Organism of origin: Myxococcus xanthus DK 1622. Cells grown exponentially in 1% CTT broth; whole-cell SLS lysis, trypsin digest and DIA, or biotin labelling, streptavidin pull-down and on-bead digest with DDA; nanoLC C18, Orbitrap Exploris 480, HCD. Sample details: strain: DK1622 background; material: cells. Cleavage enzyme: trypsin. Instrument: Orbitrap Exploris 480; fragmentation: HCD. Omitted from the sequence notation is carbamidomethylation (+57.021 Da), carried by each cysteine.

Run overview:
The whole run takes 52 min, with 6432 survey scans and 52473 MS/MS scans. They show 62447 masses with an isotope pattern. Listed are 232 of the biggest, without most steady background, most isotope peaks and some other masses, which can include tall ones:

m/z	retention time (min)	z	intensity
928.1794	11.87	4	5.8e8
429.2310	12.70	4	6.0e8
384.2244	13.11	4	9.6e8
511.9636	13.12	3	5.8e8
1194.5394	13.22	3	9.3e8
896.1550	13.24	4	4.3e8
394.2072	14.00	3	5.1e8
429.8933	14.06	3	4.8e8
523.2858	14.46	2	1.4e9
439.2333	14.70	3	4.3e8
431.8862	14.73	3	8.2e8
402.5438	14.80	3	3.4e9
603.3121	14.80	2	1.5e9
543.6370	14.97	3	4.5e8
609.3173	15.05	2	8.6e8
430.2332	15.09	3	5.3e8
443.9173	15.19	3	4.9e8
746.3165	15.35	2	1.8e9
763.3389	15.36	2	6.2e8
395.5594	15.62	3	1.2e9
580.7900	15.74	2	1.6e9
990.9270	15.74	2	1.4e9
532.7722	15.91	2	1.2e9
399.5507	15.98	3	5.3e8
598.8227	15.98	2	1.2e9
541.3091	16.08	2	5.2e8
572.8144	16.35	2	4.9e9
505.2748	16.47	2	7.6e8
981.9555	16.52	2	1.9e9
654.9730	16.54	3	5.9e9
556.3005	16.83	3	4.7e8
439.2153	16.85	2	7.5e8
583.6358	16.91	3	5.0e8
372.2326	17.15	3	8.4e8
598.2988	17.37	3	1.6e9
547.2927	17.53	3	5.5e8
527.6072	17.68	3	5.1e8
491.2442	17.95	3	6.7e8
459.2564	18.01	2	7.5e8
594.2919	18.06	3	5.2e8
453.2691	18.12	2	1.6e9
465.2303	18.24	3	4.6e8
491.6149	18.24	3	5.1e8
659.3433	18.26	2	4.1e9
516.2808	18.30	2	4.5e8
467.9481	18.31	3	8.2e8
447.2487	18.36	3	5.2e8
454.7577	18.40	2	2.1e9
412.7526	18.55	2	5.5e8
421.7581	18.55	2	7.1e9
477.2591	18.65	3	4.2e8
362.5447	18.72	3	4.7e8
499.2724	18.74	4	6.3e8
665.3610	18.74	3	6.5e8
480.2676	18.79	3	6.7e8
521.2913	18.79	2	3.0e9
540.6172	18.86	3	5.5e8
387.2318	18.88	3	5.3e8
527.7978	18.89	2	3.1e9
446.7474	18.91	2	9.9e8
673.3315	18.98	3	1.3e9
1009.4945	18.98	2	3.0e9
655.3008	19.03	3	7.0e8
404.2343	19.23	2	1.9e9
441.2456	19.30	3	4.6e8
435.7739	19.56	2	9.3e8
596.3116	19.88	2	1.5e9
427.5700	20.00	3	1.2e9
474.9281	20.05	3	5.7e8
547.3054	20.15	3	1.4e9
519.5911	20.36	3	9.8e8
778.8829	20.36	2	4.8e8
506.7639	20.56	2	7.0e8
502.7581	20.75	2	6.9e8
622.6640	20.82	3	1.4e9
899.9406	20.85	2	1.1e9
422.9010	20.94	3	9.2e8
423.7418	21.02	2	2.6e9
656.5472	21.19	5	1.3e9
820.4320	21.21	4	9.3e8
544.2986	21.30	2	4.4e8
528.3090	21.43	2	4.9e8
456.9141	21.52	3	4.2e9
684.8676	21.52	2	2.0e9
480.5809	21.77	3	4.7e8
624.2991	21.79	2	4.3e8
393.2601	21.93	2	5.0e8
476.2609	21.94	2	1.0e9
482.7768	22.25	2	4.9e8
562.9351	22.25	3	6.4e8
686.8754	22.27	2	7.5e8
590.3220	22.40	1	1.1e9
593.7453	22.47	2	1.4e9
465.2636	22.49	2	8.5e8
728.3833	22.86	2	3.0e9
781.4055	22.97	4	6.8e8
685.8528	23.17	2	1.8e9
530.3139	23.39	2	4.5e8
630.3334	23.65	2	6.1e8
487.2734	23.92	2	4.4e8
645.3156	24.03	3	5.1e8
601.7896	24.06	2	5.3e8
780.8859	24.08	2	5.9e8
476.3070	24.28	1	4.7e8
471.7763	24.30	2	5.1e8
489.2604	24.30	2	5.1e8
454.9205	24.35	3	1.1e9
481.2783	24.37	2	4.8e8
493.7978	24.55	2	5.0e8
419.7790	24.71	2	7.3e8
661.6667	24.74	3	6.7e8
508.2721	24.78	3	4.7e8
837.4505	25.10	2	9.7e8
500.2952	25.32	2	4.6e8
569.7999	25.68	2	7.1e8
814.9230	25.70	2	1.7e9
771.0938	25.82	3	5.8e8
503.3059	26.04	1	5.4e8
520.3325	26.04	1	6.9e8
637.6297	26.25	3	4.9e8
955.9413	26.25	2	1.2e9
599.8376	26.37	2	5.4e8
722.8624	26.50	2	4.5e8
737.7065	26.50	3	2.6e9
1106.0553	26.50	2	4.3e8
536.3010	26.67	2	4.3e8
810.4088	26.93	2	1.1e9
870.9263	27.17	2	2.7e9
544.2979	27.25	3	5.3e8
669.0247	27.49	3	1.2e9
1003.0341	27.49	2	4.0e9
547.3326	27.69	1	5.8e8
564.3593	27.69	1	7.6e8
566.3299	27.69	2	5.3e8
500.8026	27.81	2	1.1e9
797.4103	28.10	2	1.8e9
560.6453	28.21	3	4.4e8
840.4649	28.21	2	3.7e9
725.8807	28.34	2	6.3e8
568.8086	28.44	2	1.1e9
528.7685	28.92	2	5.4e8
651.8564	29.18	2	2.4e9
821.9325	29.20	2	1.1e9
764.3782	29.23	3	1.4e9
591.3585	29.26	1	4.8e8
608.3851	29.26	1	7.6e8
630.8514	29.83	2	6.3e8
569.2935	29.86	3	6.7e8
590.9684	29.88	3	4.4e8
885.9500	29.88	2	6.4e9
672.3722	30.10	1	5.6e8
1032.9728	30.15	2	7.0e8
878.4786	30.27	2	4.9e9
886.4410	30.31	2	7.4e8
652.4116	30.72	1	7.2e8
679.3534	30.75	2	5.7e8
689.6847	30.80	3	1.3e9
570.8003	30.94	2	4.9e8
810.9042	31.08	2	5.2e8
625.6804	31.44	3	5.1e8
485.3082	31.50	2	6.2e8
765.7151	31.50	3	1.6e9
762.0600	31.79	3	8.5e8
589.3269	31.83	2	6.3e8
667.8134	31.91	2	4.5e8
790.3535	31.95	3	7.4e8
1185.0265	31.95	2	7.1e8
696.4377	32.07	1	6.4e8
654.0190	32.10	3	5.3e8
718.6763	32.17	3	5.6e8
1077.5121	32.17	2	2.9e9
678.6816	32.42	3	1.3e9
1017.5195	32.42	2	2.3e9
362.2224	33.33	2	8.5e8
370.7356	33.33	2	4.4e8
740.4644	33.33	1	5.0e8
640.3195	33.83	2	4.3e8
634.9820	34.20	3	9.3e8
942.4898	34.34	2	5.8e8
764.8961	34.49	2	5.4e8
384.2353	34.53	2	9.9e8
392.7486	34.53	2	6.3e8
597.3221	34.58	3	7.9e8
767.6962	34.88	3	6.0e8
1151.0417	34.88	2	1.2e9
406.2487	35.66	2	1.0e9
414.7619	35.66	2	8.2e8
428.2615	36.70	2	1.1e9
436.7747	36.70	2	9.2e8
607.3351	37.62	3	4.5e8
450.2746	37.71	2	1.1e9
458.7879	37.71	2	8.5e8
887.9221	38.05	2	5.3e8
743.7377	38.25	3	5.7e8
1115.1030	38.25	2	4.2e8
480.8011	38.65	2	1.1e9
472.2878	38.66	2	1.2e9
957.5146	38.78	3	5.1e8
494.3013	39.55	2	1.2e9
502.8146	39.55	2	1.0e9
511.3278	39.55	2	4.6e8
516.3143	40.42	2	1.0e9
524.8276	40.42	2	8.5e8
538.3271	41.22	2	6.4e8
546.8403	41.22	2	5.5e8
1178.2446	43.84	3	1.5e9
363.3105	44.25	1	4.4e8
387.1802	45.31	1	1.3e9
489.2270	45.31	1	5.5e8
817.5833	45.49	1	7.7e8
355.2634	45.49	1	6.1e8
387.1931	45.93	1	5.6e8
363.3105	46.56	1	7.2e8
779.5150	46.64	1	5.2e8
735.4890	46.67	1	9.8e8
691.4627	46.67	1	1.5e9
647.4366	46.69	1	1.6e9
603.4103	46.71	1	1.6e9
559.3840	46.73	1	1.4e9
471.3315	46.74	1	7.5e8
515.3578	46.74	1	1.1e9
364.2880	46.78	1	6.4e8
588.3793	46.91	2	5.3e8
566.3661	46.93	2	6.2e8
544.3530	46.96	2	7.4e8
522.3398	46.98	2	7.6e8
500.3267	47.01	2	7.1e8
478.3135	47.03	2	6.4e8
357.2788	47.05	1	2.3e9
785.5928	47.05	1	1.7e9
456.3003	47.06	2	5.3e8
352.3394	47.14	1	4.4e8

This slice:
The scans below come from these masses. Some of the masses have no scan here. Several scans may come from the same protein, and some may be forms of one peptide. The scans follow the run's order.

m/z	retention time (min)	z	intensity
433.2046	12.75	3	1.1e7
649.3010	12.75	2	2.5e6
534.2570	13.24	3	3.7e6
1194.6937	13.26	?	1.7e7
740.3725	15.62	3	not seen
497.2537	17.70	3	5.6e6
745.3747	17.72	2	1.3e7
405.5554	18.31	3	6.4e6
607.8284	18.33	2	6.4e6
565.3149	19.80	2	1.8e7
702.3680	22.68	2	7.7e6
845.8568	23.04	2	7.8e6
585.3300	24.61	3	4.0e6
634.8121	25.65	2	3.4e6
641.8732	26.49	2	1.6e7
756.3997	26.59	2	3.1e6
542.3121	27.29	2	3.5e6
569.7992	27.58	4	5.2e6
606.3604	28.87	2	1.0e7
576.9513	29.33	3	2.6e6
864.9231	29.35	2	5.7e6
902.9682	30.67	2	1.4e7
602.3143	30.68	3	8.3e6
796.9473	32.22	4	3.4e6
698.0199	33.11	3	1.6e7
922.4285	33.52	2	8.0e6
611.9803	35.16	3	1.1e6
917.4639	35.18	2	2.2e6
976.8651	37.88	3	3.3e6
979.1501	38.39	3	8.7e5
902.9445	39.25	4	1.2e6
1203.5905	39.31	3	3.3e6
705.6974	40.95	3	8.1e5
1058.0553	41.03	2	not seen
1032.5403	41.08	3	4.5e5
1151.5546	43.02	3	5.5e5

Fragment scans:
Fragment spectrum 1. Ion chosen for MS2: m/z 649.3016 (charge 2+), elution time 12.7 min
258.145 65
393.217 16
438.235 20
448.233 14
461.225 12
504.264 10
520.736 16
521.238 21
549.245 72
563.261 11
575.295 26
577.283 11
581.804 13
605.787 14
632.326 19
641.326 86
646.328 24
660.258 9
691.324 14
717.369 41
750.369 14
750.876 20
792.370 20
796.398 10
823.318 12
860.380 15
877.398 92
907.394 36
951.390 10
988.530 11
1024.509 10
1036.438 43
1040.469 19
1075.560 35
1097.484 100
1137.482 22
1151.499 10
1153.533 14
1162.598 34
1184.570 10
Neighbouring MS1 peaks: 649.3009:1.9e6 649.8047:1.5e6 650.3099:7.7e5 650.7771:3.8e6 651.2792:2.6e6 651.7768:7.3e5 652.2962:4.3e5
Leading candidate: SLGYCAAHYQK
Estimated probability: 0.99
Other contenders: -
Identified fragments:
- b3, 258.145
- y3, 438.235
- y8++, 520.736
- y9++, 549.245
- y4, 575.295
- y10++, 605.787
- y5, 646.328
- y6, 717.369
- b8, 860.380
- y7, 877.398
- y8, 1040.469
- y9, 1097.484
- b10, 1151.499

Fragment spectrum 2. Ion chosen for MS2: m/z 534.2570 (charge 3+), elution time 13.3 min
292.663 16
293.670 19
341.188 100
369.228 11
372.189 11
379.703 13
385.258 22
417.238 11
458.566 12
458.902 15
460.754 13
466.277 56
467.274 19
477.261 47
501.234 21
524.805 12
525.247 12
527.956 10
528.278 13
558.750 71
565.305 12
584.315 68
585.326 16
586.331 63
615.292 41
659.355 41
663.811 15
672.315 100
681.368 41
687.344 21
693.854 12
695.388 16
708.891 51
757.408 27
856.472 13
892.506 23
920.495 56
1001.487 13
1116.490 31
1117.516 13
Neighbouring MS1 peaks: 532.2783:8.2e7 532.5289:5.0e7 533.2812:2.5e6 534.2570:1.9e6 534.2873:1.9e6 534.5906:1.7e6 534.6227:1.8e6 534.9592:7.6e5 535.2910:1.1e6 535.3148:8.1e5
Leading candidate: GSINIDDEGNPGERK
Estimated probability: 0.90
Other contenders: -
Identified fragments:
- y5++, 293.670
- b4, 372.189
- y9++, 501.234
- y10++, 558.750
- y5, 586.331
- y11++, 615.292
- y12-NH3++, 663.811
- y12++, 672.315
- y7, 757.408
- y10, 1116.490

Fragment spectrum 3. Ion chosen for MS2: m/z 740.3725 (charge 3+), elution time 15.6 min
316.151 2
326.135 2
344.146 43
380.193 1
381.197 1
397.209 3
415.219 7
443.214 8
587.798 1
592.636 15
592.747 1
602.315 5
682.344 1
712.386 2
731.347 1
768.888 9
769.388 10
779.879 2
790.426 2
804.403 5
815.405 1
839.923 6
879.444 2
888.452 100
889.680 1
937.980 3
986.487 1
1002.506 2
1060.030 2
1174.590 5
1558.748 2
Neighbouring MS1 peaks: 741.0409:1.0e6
Leading candidate: not identified

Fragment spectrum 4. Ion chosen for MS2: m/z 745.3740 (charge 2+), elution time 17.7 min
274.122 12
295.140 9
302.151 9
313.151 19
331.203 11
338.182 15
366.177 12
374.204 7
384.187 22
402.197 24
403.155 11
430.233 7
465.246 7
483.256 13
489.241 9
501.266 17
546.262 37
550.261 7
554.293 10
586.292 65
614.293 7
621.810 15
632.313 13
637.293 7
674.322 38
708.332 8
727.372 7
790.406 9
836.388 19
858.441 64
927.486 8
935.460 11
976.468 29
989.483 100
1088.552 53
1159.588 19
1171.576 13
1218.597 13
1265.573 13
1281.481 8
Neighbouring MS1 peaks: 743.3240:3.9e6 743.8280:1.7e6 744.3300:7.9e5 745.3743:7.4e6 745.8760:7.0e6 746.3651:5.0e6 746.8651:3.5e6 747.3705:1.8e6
Leading candidate: AASTAVMIAQGGGAER
Estimated probability: 0.90
Other contenders: -
Identified fragments:
- AVM internal, 302.151
- b4-H2O, 313.151
- a5, 374.204
- b5-H2O, 384.187
- b5, 402.197
- b6-H2O, 483.256
- y5, 489.241
- b6, 501.266
- y6, 546.262
- b7-H2O, 614.293
- y13-H2O++, 621.810
- b7, 632.313
- y7, 674.322
- y9, 858.441
- y10, 989.483
- y11, 1088.552
- y12, 1159.588

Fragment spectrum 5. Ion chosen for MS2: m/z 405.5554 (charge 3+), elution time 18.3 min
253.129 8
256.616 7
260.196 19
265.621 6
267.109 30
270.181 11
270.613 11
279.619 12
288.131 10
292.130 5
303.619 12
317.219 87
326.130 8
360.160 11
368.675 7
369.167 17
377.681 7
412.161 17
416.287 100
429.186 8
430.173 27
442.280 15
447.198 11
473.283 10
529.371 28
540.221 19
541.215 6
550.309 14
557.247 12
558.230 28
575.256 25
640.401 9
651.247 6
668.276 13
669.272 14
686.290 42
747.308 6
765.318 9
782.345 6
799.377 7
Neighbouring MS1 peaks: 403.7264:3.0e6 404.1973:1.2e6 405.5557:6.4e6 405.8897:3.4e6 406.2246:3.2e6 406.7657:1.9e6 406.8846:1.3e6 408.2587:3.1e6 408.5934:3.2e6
Leading candidate: EHYQQLVGLK
Estimated probability: 0.99
Other contenders: -
Identified fragments:
- y2, 260.196
- b2, 267.109
- LVG internal, 270.181
- b4-H2O++, 270.613
- b4++, 279.619
- YQ internal, 292.130
- y3, 317.219
- b3-H2O, 412.161
- y4, 416.287
- HYQ internal, 429.186
- b3, 430.173
- y5, 529.371
- b4-H2O, 540.221
- HYQQ internal, 557.247
- b4, 558.230
- y6-NH3, 640.401
- b5-H2O, 668.276
- b5, 686.290
- b6-NH3, 782.345
- b6, 799.377

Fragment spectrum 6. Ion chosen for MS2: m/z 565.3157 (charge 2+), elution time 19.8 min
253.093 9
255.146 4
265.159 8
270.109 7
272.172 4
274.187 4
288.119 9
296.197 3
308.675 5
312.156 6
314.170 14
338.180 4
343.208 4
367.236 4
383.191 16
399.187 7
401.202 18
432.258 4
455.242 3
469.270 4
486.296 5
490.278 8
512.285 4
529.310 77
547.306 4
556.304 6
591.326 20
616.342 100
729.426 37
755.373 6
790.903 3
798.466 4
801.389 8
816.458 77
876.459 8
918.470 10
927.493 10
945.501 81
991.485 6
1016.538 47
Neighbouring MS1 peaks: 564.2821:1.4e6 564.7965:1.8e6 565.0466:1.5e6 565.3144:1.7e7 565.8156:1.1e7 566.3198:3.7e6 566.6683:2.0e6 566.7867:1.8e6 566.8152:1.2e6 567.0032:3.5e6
Leading candidate: IAESLSPSGLR
Estimated probability: 0.99
Other contenders: -
Identified fragments:
- y5++, 265.159
- AES-H2O internal, 270.109
- AES internal, 288.119
- y6++, 308.675
- b3, 314.170
- b4-H2O, 383.191
- b4, 401.202
- y4, 432.258
- y5-NH3, 512.285
- y5, 529.310
- p-H2O++, 556.304
- y6, 616.342
- y7, 729.426
- y8, 816.458
- y9-H2O, 927.493
- y9, 945.501
- y10, 1016.538

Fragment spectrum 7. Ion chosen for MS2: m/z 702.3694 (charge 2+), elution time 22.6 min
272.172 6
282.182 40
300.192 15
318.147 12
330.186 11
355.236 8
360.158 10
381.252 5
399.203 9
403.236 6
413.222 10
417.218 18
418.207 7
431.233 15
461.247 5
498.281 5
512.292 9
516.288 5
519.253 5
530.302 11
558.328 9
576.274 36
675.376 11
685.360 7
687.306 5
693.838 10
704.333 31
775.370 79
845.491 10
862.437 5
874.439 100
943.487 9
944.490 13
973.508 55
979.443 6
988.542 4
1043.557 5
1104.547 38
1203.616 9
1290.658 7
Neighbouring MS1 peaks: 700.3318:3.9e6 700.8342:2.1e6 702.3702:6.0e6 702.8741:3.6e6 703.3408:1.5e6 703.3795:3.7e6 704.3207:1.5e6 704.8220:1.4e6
Leading candidate: ISVMVVAQGTGGER
Estimated probability: 0.99
Other contenders: -
Identified fragments:
- b3-H2O, 282.182
- b3, 300.192
- SVM internal, 318.147
- VMV internal, 330.186
- a4, 403.236
- b4-H2O, 413.222
- SVMV internal, 417.218
- y4, 418.207
- b4, 431.233
- b5-H2O, 512.292
- y5, 519.253
- b5, 530.302
- y6, 576.274
- y7-NH3, 687.306
- y7, 704.333
- y8, 775.370
- y9, 874.439
- y10, 973.508
- b11, 1043.557
- y11, 1104.547
- y12, 1203.616
- y13, 1290.658

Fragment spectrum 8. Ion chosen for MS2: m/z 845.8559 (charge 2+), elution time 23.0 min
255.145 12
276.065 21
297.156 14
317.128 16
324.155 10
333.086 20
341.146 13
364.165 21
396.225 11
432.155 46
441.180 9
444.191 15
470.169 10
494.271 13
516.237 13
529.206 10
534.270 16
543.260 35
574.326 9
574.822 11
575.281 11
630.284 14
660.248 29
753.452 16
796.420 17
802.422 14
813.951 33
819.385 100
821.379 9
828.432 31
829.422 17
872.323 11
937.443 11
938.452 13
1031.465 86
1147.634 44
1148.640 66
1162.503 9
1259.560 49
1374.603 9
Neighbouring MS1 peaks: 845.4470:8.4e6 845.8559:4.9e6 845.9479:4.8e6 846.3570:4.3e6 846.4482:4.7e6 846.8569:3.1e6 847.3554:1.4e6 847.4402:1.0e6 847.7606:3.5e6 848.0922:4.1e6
Leading candidate: VGCDPMPDPGMGICGK
Estimated probability: 0.90
Other contenders: -
Identified fragments:
- CD internal, 276.065
- b3, 317.128
- GCD internal, 333.086
- y3, 364.165
- b4, 432.155
- DPMP internal, 441.180
- y10++, 516.237
- b5, 529.206
- y5, 534.270
- y12++, 630.284
- b6, 660.248
- y8, 819.385
- b8, 872.323
- y10, 1031.465
- y11, 1162.503
- y12, 1259.560
Probable co-eluting peptide: VPAQM(ox)PPEAPPELVAK (2+, m/z 845.44): b4 396.225, b5 543.260, y7 753.452, b9 937.443, y11 1147.634

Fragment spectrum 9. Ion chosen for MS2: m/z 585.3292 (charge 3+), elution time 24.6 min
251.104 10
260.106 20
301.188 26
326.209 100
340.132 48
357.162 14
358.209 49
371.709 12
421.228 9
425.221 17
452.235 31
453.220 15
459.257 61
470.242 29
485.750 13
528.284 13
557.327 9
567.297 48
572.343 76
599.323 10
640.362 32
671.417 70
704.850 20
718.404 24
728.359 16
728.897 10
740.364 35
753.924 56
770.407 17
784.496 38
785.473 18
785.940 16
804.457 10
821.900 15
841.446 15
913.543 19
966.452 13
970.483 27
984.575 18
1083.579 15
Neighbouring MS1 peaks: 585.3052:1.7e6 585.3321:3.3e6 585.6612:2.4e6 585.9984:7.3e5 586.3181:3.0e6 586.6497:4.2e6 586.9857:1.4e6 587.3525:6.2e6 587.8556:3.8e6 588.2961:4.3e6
Leading candidate: IEKNEGVAELVLTGPGK
Estimated probability: 0.99
Other contenders: -
Identified fragments:
- y3, 301.188
- y4, 358.209
- b8++, 421.228
- y5, 459.257
- b9++, 485.750
- y6, 572.343
- y7, 671.417
- b14-H2O++, 718.404
- b7, 770.407
- y8, 784.496
- b8, 841.446
- y9, 913.543
- b9, 970.483
- y10, 984.575
- b10, 1083.579

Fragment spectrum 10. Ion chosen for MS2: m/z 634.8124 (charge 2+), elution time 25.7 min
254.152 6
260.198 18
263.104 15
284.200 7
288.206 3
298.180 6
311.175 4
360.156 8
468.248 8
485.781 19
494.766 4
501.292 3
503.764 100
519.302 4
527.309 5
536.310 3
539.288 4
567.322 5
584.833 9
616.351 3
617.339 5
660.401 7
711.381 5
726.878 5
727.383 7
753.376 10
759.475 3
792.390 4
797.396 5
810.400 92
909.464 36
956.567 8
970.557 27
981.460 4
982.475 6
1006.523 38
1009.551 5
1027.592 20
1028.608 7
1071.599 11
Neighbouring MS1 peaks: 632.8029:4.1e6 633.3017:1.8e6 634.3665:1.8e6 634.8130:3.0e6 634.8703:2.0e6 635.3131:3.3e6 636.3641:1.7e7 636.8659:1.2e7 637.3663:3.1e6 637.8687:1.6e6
Leading candidate: DFPVGGEVSFSK
Estimated probability: 0.99
Other contenders: -
Identified fragments:
- PVG internal, 254.152
- b2, 263.104
- b3, 360.156
- y4, 468.248
- y10++, 503.764
- PVGGEV internal, 539.288
- y7, 753.376
- y8-H2O, 792.390
- y8, 810.400
- y9, 909.464
- y10, 1006.523

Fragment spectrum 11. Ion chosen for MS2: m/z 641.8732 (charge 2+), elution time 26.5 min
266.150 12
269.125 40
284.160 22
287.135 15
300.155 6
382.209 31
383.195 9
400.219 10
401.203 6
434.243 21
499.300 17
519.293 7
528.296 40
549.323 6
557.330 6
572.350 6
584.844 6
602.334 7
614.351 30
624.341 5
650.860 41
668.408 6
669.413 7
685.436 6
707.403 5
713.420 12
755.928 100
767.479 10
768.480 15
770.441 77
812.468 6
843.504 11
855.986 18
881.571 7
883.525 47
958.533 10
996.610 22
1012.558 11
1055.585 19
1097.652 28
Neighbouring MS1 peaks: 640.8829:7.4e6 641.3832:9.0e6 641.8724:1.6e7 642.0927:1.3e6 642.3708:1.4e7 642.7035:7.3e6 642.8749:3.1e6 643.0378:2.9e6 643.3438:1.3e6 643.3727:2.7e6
Leading candidate: NATLIGVGPEALK
Estimated probability: 0.99
Other contenders: -
Identified fragments:
- b3-H2O, 269.125
- b3, 287.135
- b4-H2O, 382.209
- b4-NH3, 383.195
- b4, 400.219
- y5, 557.330
- y6, 614.351
- y7, 713.420
- y8, 770.441
- y9, 883.525
- y10, 996.610
- y11, 1097.652
Probable co-eluting peptide: LLPDGTLQVAVR (2+, m/z 641.38): y5 572.350, y6 685.436, y8 843.504, y9 958.533, y10 1055.585

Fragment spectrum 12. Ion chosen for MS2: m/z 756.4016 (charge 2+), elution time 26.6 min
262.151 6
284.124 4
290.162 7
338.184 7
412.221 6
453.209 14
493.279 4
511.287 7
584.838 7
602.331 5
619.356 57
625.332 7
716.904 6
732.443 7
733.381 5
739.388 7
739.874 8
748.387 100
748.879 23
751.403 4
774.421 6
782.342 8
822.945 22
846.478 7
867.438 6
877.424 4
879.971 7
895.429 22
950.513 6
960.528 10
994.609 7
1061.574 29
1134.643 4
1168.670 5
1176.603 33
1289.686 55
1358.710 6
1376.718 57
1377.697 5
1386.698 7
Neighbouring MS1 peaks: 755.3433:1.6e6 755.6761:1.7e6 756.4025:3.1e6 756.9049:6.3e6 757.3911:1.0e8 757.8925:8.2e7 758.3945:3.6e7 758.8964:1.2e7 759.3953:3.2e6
Leading candidate: NGQSMPVGVGLPTVR
Estimated probability: 0.60
Other contenders: -
Identified fragments:
- y10, 994.609
Probable co-eluting peptide: HSLDTNNIPFLSR (2+, m/z 757.39): y2 262.151, b3 338.184, b4 453.209, y5 619.356, y6 732.443, b7 782.342, y7 846.478, b8 895.429, y8 960.528, y9 1061.574, y10 1176.603, y11 1289.686, y12 1376.718

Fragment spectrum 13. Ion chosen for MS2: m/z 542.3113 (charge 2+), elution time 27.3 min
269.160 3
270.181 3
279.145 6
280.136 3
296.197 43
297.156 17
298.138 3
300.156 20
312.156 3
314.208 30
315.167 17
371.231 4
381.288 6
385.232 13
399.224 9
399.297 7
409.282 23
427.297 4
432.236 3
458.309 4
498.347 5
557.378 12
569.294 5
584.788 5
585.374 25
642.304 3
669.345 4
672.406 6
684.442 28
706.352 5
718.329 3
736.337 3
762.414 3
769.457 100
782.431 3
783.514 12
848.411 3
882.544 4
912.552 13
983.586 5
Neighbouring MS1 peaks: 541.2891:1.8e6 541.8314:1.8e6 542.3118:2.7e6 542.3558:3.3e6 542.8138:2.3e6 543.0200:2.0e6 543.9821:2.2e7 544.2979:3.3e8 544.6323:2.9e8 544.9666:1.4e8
Leading candidate: NSIPDVILGR
Estimated probability: 0.99
Other contenders: -
Identified fragments:
- b3-H2O, 297.156
- b3-NH3, 298.138
- PDV internal, 312.156
- b3, 315.167
- y7++, 385.232
- y4, 458.309
- y5, 557.378
- y6, 672.406
- y7, 769.457
- y8, 882.544

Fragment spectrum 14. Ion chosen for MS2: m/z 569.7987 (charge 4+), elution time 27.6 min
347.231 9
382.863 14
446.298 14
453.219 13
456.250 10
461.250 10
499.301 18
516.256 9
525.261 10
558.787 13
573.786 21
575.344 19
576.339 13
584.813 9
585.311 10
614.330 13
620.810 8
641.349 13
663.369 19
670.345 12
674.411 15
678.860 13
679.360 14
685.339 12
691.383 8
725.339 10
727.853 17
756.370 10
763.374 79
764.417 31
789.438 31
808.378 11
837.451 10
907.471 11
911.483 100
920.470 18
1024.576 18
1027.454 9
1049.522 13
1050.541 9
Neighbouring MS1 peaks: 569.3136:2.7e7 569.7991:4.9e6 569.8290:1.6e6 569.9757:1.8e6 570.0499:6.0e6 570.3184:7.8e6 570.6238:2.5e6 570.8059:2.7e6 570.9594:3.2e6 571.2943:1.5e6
Leading candidate: AAVPSHYHVSPPLMDVEVSLK
Estimated probability: 0.90
Other contenders: -
Identified fragments:
- y3, 347.231
- b11+++, 382.863
- y4, 446.298
- b10-H2O++, 516.256
- b10++, 525.261
- b11++, 573.786
- y5, 575.344
- y6, 674.411
- b13++, 678.860
- b13++ iso1, 679.360
- y7, 789.438
- y8, 920.470
- b10, 1049.522

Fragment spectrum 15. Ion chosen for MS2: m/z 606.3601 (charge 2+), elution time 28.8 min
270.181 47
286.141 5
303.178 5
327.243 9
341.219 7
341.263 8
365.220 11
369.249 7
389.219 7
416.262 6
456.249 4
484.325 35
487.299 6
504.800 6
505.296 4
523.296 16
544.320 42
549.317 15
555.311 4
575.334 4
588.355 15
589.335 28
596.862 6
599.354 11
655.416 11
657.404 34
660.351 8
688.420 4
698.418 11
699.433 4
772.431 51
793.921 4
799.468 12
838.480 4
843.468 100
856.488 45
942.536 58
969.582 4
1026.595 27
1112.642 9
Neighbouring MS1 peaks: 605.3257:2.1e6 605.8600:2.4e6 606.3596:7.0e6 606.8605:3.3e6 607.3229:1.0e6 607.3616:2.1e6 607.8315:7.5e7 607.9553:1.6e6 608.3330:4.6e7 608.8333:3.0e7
Leading candidate: VGIVADLGALQR
Estimated probability: 0.99
Other contenders: -
Identified fragments:
- b3, 270.181
- VAD internal, 286.141
- y2, 303.178
- GIVA internal, 341.219
- b4, 369.249
- y3, 416.262
- y4, 487.299
- y5, 544.320
- b6, 555.311
- y6, 657.404
- y7, 772.431
- y8, 843.468
- y9, 942.536
- y11, 1112.642

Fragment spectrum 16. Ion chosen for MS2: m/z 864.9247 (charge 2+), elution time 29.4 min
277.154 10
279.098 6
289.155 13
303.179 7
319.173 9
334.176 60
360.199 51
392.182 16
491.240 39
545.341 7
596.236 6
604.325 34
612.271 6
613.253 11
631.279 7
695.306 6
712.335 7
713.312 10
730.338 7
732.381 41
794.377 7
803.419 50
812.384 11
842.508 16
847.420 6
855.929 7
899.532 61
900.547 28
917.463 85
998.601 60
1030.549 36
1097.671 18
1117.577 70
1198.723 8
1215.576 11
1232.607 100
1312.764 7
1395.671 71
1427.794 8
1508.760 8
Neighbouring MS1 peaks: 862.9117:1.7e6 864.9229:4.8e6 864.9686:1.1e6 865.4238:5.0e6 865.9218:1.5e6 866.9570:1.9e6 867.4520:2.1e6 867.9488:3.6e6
Leading candidate: GYLYDSLNAQLMGQR
Estimated probability: 0.99
Other contenders: -
Identified fragments:
- YL internal, 277.154
- YD internal, 279.098
- y2, 303.179
- b3, 334.176
- y3, 360.199
- LYD internal, 392.182
- y4, 491.240
- y5, 604.325
- b5, 612.271
- y6, 732.381
- b7-H2O, 794.377
- y7, 803.419
- b7, 812.384
- y8, 917.463
- y9, 1030.549
- y10, 1117.577
- y11-NH3, 1215.576
- y11, 1232.607
- y12, 1395.671
- y13, 1508.760

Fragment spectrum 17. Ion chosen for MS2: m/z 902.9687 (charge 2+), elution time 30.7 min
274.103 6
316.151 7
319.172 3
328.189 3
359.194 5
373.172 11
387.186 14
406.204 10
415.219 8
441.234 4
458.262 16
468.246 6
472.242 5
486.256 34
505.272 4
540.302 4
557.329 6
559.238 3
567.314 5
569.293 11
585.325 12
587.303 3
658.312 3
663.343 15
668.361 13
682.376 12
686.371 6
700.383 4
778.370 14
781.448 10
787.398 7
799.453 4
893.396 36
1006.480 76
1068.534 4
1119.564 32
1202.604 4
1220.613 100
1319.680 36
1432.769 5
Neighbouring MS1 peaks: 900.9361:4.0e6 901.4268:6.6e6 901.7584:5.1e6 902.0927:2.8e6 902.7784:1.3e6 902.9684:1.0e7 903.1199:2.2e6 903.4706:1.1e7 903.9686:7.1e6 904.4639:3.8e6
Leading candidate: VASDLVTIIDDGTVSSGR
Estimated probability: 0.99
Other contenders: -
Identified fragments:
- ASD internal, 274.103
- SDL internal, 316.151
- y3, 319.172
- DLV internal, 328.189
- b4, 373.172
- ASDL internal, 387.186
- y4, 406.204
- SDLV internal, 415.219
- a5, 458.262
- b5-H2O, 468.246
- b5, 486.256
- y5, 505.272
- a6, 557.329
- b6-H2O, 567.314
- b6, 585.325
- y7, 663.343
- b7-H2O, 668.361
- b7, 686.371
- y8, 778.370
- b8-H2O, 781.448
- b8, 799.453
- y9, 893.396
- y10, 1006.480
- y11, 1119.564
- y12-H2O, 1202.604
- y12, 1220.613
- y13, 1319.680
- y14, 1432.769

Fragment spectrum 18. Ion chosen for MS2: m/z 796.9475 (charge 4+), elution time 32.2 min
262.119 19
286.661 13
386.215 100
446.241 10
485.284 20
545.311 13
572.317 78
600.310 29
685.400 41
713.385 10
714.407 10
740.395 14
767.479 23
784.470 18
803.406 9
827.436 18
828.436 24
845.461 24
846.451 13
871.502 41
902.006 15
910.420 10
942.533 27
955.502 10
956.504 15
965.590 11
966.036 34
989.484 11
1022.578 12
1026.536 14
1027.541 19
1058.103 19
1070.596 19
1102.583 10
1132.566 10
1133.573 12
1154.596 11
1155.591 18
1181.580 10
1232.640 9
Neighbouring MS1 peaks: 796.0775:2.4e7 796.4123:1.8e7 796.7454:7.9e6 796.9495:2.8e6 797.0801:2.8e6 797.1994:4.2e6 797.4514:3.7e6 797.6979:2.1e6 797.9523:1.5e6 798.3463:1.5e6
Leading candidate: KKGASPVVPTPSGDSAPILQLAQASVIPTAQR
Estimated probability: 0.90
Other contenders: -
Identified fragments:
- y5++, 286.661
- y5, 572.317
- y6, 685.400
- b16++, 740.395
- b8, 767.479
- y7, 784.470
- b18++, 845.461
- y8, 871.502
- b19++, 902.006
- y9, 942.533
- b20++, 966.036
- b21++, 1022.578
- b22++, 1058.103
- y10, 1070.596
Probable co-eluting peptide: GFGLAVSDVSQAVQAQNLDVPGGR (3+, m/z 795.75): b3 262.119, y4 386.215, b5 446.241, y5 485.284, b6 545.311, y6 600.310, y8 827.436, y9 955.502, y10 1026.536, b12 1132.566, y11 1154.596

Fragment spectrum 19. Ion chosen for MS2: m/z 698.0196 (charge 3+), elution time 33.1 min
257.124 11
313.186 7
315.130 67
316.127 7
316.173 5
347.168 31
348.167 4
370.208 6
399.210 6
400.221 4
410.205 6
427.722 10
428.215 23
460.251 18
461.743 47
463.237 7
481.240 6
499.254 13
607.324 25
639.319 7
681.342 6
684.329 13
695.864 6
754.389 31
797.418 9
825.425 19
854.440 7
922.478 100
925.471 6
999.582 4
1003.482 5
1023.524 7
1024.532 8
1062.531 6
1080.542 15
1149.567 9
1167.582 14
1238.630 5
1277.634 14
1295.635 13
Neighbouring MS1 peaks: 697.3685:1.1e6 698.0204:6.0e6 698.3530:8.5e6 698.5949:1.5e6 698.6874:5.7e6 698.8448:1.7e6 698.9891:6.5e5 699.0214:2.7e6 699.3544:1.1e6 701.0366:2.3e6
Leading candidate: DQALAGQLGASGTPAFFINGR picked at isotope +1
Estimated probability: 0.80
Other contenders: -
Identified fragments:
- AGQ internal, 257.124
- QAL internal, 313.186
- b3, 315.130
- LAGQ internal, 370.208
- a4, 400.221
- b4-H2O, 410.205
- b4, 428.215
- PAFF internal, 463.237
- b5-H2O, 481.240
- b5, 499.254
- y13-NH3++, 639.319
- b7, 684.329
- y14-NH3++, 695.864
- b8, 797.418
- b9, 854.440
- b10, 925.471
- y10-NH3, 1062.531
- y11-NH3, 1149.567
- y13-NH3, 1277.634

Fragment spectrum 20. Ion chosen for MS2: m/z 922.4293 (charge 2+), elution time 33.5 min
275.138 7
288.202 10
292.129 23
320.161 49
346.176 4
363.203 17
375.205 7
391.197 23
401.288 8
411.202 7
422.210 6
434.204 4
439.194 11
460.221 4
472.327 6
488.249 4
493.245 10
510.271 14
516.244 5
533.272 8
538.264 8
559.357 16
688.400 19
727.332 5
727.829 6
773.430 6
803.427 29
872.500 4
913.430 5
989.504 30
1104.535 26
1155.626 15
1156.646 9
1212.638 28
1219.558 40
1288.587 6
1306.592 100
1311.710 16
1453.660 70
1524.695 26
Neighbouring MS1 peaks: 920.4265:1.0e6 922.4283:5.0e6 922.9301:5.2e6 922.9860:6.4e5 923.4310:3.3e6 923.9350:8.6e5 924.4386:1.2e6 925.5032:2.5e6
Leading candidate: VGYAFSDDWDESALLR
Estimated probability: 0.99
Other contenders: -
Identified fragments:
- y2, 288.202
- GYA internal, 292.129
- b3, 320.161
- a4, 363.203
- b4, 391.197
- y3, 401.288
- y4, 472.327
- a5, 510.271
- b5, 538.264
- y5, 559.357
- y6, 688.400
- y12++, 727.332
- y12++ iso1, 727.829
- y7, 803.427
- p-H2O++, 913.430
- y8, 989.504
- y9, 1104.535
- y10, 1219.558
- y11-H2O, 1288.587
- y11, 1306.592
- y12, 1453.660
- y13, 1524.695
Probable co-eluting peptide: GVYNVVGPGEVPLSAVMR (2+, m/z 922.49): b4 434.204, b5 533.272, y7 773.430, y8 872.500, y11 1155.626, y12 1212.638, y13 1311.710

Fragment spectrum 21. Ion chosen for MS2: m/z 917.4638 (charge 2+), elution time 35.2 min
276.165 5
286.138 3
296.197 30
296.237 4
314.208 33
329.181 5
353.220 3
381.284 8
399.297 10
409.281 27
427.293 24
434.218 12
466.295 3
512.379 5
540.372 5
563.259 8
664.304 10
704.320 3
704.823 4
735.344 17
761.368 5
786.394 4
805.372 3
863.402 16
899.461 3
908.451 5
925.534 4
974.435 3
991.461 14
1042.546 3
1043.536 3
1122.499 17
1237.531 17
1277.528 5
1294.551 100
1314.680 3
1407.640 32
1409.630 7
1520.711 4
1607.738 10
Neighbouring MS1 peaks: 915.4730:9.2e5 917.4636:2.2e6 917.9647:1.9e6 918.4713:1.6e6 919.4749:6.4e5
Leading candidate: LLSLIGDMQQATEGMAR
Estimated probability: 0.99
Other contenders: -
Identified fragments:
- IGD internal, 286.138
- b3-H2O, 296.197
- b3, 314.208
- a4, 399.297
- b4-H2O, 409.281
- b4, 427.293
- y4, 434.218
- a5, 512.379
- b5, 540.372
- y5, 563.259
- y6, 664.304
- y13++, 704.320
- y13++ iso1, 704.823
- y7, 735.344
- y8, 863.402
- p-H2O++, 908.451
- y9-NH3, 974.435
- y9, 991.461
- y10, 1122.499
- y11, 1237.531
- y12-NH3, 1277.528
- y12, 1294.551
- y13, 1407.640
- y14, 1520.711
- y15, 1607.738

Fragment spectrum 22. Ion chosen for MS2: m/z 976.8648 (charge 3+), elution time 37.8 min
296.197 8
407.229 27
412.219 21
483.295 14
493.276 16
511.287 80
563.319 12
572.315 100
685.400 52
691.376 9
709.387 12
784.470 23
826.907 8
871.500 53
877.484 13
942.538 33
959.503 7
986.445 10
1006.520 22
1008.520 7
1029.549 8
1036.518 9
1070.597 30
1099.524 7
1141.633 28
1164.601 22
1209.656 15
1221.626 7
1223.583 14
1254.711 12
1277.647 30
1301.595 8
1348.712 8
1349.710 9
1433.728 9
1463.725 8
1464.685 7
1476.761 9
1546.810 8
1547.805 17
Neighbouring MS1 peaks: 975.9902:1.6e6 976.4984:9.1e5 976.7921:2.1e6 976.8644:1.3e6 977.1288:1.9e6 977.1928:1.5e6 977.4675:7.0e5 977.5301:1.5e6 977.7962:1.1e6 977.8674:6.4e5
Against scan 18, this peptide measures about 256.19 Da lighter. Shared peaks include that scan's y5, y6, y7, y8, y9 and y10. Moved by the same mass: that scan's b8 to 511.287 (b6 here).
Leading candidate: GASPVVPTPSGDSAPILQLAQASVIPTAQR
Estimated probability: 0.90
Other contenders: -
Identified fragments:
- PVV internal, 296.197
- b5, 412.219
- a6, 483.295
- b6-H2O, 493.276
- b6, 511.287
- y5, 572.315
- y6, 685.400
- b8-H2O, 691.376
- b8, 709.387
- y7, 784.470
- y8, 871.500
- y9, 942.538
- y10, 1070.597
- y11, 1141.633
- y24++, 1209.656
- b14, 1223.583
- y12, 1254.711
- b16, 1433.728
- b17, 1546.810

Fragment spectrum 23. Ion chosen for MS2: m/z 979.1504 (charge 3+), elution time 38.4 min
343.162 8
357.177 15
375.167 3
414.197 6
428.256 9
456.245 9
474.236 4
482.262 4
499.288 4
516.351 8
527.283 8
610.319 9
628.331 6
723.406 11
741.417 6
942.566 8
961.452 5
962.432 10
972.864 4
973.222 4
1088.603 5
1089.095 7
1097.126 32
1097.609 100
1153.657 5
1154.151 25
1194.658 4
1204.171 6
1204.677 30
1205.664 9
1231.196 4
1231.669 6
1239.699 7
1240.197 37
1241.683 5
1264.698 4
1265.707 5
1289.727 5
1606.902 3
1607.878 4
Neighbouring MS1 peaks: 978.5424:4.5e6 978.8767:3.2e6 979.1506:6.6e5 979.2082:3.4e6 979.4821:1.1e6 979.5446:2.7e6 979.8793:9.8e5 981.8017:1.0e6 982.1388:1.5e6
Leading candidate: unassigned
A peptide near this m/z would explain some peaks: LGADVATLPYNVITQLANHPLTDAGIKK (3+, m/z 978.54): b4 357.177, b5 456.245, y5 516.351, b6 527.283, b7 628.331, b8 741.417, y9 942.566, y12 1264.698

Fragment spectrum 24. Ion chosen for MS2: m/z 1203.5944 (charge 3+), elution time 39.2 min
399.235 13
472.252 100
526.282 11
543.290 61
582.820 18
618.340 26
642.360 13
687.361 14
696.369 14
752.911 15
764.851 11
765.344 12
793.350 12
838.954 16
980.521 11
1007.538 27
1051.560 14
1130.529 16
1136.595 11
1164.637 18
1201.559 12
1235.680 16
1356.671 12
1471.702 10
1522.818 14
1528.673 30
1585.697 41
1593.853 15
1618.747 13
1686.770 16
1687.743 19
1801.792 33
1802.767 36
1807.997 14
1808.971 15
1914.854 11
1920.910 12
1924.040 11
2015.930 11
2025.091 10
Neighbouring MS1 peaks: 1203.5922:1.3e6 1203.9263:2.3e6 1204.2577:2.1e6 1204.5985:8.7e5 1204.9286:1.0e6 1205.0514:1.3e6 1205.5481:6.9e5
Leading candidate: RELPNAALDALASSLATLDTGPDDATEEEVAPEAR
Estimated probability: 0.99
Other contenders: -
Identified fragments:
- b3, 399.235
- y4, 472.252
- b10++, 526.282
- y5, 543.290
- b11++, 582.820
- b12++, 618.340
- y6, 642.360
- b14-H2O++, 696.369
- b15-H2O++, 752.911
- y14++, 764.851
- y15++, 793.350
- b17-H2O++, 838.954
- b9, 980.521
- b10, 1051.560
- y10, 1130.529
- b11, 1164.637
- y11, 1201.559
- b12, 1235.680
- b15, 1522.818
- y14, 1528.673
- y15, 1585.697
- b16, 1593.853
- y16, 1686.770
- y17, 1801.792
- b18, 1807.997
- y18, 1914.854
- y19, 2015.930

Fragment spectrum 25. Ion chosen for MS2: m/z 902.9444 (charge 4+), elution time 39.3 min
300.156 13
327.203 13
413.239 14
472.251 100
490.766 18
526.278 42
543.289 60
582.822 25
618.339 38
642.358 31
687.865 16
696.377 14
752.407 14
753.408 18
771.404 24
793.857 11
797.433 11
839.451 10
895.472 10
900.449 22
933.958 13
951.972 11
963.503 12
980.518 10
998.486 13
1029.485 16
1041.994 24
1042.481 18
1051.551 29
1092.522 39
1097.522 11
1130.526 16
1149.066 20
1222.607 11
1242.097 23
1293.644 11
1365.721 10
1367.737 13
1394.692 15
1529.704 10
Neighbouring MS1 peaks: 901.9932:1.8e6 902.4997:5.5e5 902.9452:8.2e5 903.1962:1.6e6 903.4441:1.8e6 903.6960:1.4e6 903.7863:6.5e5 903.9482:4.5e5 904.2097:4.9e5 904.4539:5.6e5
Same neutral mass as scan 24, at another charge and at about the same time. Recurring here: that scan's b10, b10++, b11++, b12++, y4, y5, y6 and y10.
Leading candidate: RELPNAALDALASSLATLDTGPDDATEEEVAPEAR
Estimated probability: 0.90
Other contenders: -
Identified fragments:
- ALD internal, 300.156
- LDAL internal, 413.239
- y4, 472.251
- b9++, 490.766
- b10++, 526.278
- y5, 543.289
- b11++, 582.822
- b12++, 618.339
- y6, 642.358
- b14-H2O++, 696.377
- b7, 752.407
- b15-NH3++, 753.408
- y7, 771.404
- b16++, 797.433
- b17-NH3++, 839.451
- y8, 900.449
- b9-NH3, 963.503
- b9, 980.518
- y9, 1029.485
- b10, 1051.551
- y10, 1130.526

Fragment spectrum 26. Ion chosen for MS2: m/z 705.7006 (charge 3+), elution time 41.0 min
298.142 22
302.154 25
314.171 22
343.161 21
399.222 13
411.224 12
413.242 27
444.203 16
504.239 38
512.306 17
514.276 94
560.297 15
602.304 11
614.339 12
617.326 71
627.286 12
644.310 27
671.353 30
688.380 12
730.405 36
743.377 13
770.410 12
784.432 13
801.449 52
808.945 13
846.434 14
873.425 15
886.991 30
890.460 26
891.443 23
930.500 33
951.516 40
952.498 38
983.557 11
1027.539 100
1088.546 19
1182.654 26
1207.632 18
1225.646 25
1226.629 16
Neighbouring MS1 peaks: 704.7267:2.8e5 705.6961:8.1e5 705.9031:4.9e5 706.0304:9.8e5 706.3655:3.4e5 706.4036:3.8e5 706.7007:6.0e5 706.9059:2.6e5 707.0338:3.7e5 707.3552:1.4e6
Leading candidate: MGLVNEVFPTPEALLEEAR
Estimated probability: 0.99
Other contenders: -
Identified fragments:
- PEA internal, 298.142
- b3, 302.154
- EAL internal, 314.171
- VNE internal, 343.161
- PEAL internal, 411.224
- y4, 504.239
- y9++, 514.276
- y5, 617.326
- b6-NH3, 627.286
- b6, 644.310
- y6, 730.405
- b7, 743.377
- y7, 801.449
- b8-NH3, 873.425
- y8, 930.500
- y9, 1027.539
- b10, 1088.546
- y11-H2O, 1207.632
- y11, 1225.646

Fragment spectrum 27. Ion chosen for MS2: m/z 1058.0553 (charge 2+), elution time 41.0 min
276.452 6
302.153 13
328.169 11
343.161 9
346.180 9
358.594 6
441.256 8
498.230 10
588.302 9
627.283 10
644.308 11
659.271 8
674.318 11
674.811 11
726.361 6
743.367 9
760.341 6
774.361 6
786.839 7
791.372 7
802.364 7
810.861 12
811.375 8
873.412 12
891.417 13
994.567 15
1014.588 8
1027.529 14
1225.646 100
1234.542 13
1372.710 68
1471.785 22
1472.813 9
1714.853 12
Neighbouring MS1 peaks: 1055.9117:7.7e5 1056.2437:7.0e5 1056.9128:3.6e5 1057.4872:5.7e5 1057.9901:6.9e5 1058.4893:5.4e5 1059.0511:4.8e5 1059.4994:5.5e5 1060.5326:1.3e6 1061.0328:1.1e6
The same neutral mass as scan 26, at another charge and at about the same time. The peaks in common include that scan's b3, b6, b7, y9 and y11.
Leading candidate: MGLVNEVFPTPEALLEEAR
Estimated probability: 0.90
Other contenders: -
Identified fragments:
- b3, 302.153
- VNE internal, 343.161
- b5-NH3, 498.230
- b6-NH3, 627.283
- b6, 644.308
- b7-NH3, 726.361
- b7, 743.367
- b8-NH3, 873.412
- y9, 1027.529
- y11, 1225.646
- y12, 1372.710
- y13, 1471.785
- y15, 1714.853

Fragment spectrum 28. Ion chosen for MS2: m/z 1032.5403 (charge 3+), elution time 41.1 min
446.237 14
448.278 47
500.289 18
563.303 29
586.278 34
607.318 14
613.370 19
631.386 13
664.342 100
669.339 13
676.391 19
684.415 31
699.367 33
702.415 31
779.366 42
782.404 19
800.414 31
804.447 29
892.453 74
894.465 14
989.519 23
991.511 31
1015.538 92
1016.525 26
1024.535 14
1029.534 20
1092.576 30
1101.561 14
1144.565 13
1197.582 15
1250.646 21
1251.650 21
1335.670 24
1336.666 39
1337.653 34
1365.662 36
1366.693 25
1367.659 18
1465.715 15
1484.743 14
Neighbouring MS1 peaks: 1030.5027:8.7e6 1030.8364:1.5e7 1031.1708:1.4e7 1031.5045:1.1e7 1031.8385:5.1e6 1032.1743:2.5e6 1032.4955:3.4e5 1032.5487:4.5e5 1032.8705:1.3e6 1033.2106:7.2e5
Leading candidate: TVLGFLAPTGAFQVTQVDGTTVIDPASYAR
Estimated probability: 0.90
Other contenders: -
Identified fragments:
- AFQV internal, 446.237
- b5-H2O, 500.289
- b6-H2O, 613.370
- b6, 631.386
- y6, 664.342
- b7-H2O, 684.415
- b7, 702.415
- y7, 779.366
- y8, 892.453
- y9, 991.511
- y10, 1092.576
- y23++, 1197.582
- y12, 1250.646
- y12 iso1, 1251.650
- y13, 1365.662

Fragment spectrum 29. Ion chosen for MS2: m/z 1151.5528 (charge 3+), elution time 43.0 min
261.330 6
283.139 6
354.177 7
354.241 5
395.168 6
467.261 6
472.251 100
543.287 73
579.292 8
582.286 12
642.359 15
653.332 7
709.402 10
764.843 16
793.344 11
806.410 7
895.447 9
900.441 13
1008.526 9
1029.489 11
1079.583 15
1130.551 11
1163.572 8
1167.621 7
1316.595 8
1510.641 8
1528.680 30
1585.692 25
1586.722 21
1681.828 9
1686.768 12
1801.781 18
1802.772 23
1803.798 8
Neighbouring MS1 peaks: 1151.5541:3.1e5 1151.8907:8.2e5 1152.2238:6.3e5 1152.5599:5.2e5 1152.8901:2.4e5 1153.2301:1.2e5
Against scan 25, this peptide measures about 156.11 Da lighter. Shared peaks include that scan's y4, y5, y6, y8, y9 and y10. Shifted by that mass: that scan's b10 to 895.447 (b9 here).
Leading candidate: ELPNAALDALASSLATLDTGPDDATEEEVAPEAR
Estimated probability: 0.90
Other contenders: -
Identified fragments:
- PNA internal, 283.139
- PNAA internal, 354.177
- PNAAL internal, 467.261
- y4, 472.251
- y5, 543.287
- PNAALD internal, 582.286
- y6, 642.359
- b7, 709.402
- y14++, 764.843
- y15++, 793.344
- b8-H2O, 806.410
- b9, 895.447
- y8, 900.441
- b10, 1008.526
- y9, 1029.489
- b11, 1079.583
- y10, 1130.551
- y12, 1316.595
- y14-H2O, 1510.641
- y14, 1528.680
- y15, 1585.692
- y16, 1686.768
- y17, 1801.781
- y17 iso1, 1802.772

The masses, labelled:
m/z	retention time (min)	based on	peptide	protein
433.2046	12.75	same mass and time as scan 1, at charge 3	SLGYCAAHYQK	Vegetative protein (Q1D6N3)
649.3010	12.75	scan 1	SLGYCAAHYQK	Vegetative protein (Q1D6N3)
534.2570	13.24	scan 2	GSINIDDEGNPGERK	tldD
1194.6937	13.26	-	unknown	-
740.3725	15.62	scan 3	unknown	-
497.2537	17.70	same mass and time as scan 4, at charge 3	AASTAVMIAQGGGAER	tldD
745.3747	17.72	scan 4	AASTAVMIAQGGGAER	tldD
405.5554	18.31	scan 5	EHYQQLVGLK	Conserved domain protein (Q1D0I4)
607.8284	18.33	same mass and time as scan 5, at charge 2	EHYQQLVGLK	Conserved domain protein (Q1D0I4)
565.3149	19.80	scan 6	IAESLSPSGLR	Vegetative protein (Q1D6N3)
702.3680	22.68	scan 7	ISVMVVAQGTGGER	tldD
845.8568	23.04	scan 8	VGCDPMPDPGMGICGK	tldD
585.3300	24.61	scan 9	IEKNEGVAELVLTGPGK	Enoyl-CoA hydratase/isomerase family protein (Q1D045)
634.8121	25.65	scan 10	DFPVGGEVSFSK	Immunity MXAN-0049 protein domain-containing protein (Q1DG91)
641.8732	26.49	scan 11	NATLIGVGPEALK	tldD
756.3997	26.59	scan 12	NGQSMPVGVGLPTVR (uncertain)	tldD, if the peptide is right
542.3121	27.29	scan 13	NSIPDVILGR	Vegetative protein (Q1D6N3)
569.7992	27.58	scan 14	AAVPSHYHVSPPLMDVEVSLK	tldD
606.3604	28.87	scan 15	VGIVADLGALQR	Enoyl-CoA hydratase/isomerase family protein (Q1D045)
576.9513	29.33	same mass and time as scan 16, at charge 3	GYLYDSLNAQLMGQR	tldD
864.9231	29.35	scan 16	GYLYDSLNAQLMGQR	tldD
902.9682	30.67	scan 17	VASDLVTIIDDGTVSSGR	tldD
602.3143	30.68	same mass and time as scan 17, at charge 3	VASDLVTIIDDGTVSSGR	tldD
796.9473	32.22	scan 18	KKGASPVVPTPSGDSAPILQLAQASVIPTAQR	Vegetative protein (Q1D6N3)
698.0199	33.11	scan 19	DQALAGQLGASGTPAFFINGR picked at isotope +1 (uncertain)	DSBA-like thioredoxin domain protein (Q1D7G6), if the peptide is right
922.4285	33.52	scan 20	VGYAFSDDWDESALLR	tldD
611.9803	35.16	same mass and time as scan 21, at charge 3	LLSLIGDMQQATEGMAR	Enoyl-CoA hydratase/isomerase family protein (Q1D045)
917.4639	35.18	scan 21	LLSLIGDMQQATEGMAR	Enoyl-CoA hydratase/isomerase family protein (Q1D045)
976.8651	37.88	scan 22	GASPVVPTPSGDSAPILQLAQASVIPTAQR	Vegetative protein (Q1D6N3)
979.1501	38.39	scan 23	unknown	-
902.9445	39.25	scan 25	RELPNAALDALASSLATLDTGPDDATEEEVAPEAR	Vegetative protein (Q1D6N3)
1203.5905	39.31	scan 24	RELPNAALDALASSLATLDTGPDDATEEEVAPEAR	Vegetative protein (Q1D6N3)
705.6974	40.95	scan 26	MGLVNEVFPTPEALLEEAR	Enoyl-CoA hydratase/isomerase family protein (Q1D045)
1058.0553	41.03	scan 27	MGLVNEVFPTPEALLEEAR	Enoyl-CoA hydratase/isomerase family protein (Q1D045)
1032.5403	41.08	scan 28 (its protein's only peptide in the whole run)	TVLGFLAPTGAFQVTQVDGTTVIDPASYAR	DUF3014 domain-containing protein (Q1D5X0) (rests on one peptide)
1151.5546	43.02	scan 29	ELPNAALDALASSLATLDTGPDDATEEEVAPEAR	Vegetative protein (Q1D6N3)

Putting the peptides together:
- Scans 1, 6, 13, 18, 22, 24, 25 and 29: 7 peptides of Vegetative protein (MXAN_3496, Q1D6N3). These scans cover residues 30-40, 45-79, 92-102, 123-132 and 162-193 of its 217 residues.
- Scans 2, 4, 7, 8, 11, 14, 16, 17 and 20: 9 peptides of TldD protein (tldD, Q1D9D5). These scans cover residues 90-121, 128-148, 199-212, 299-331, 341-355, 434-446 and 451-466 of its 493 residues. Scan 12 may belong here too.
- Scans 9, 15, 21, 26 and 27: 4 peptides of Enoyl-CoA hydratase/isomerase family protein (MXAN_5841, Q1D045). These scans cover residues 10-26, 93-109, 151-162 and 190-208 of its 275 residues.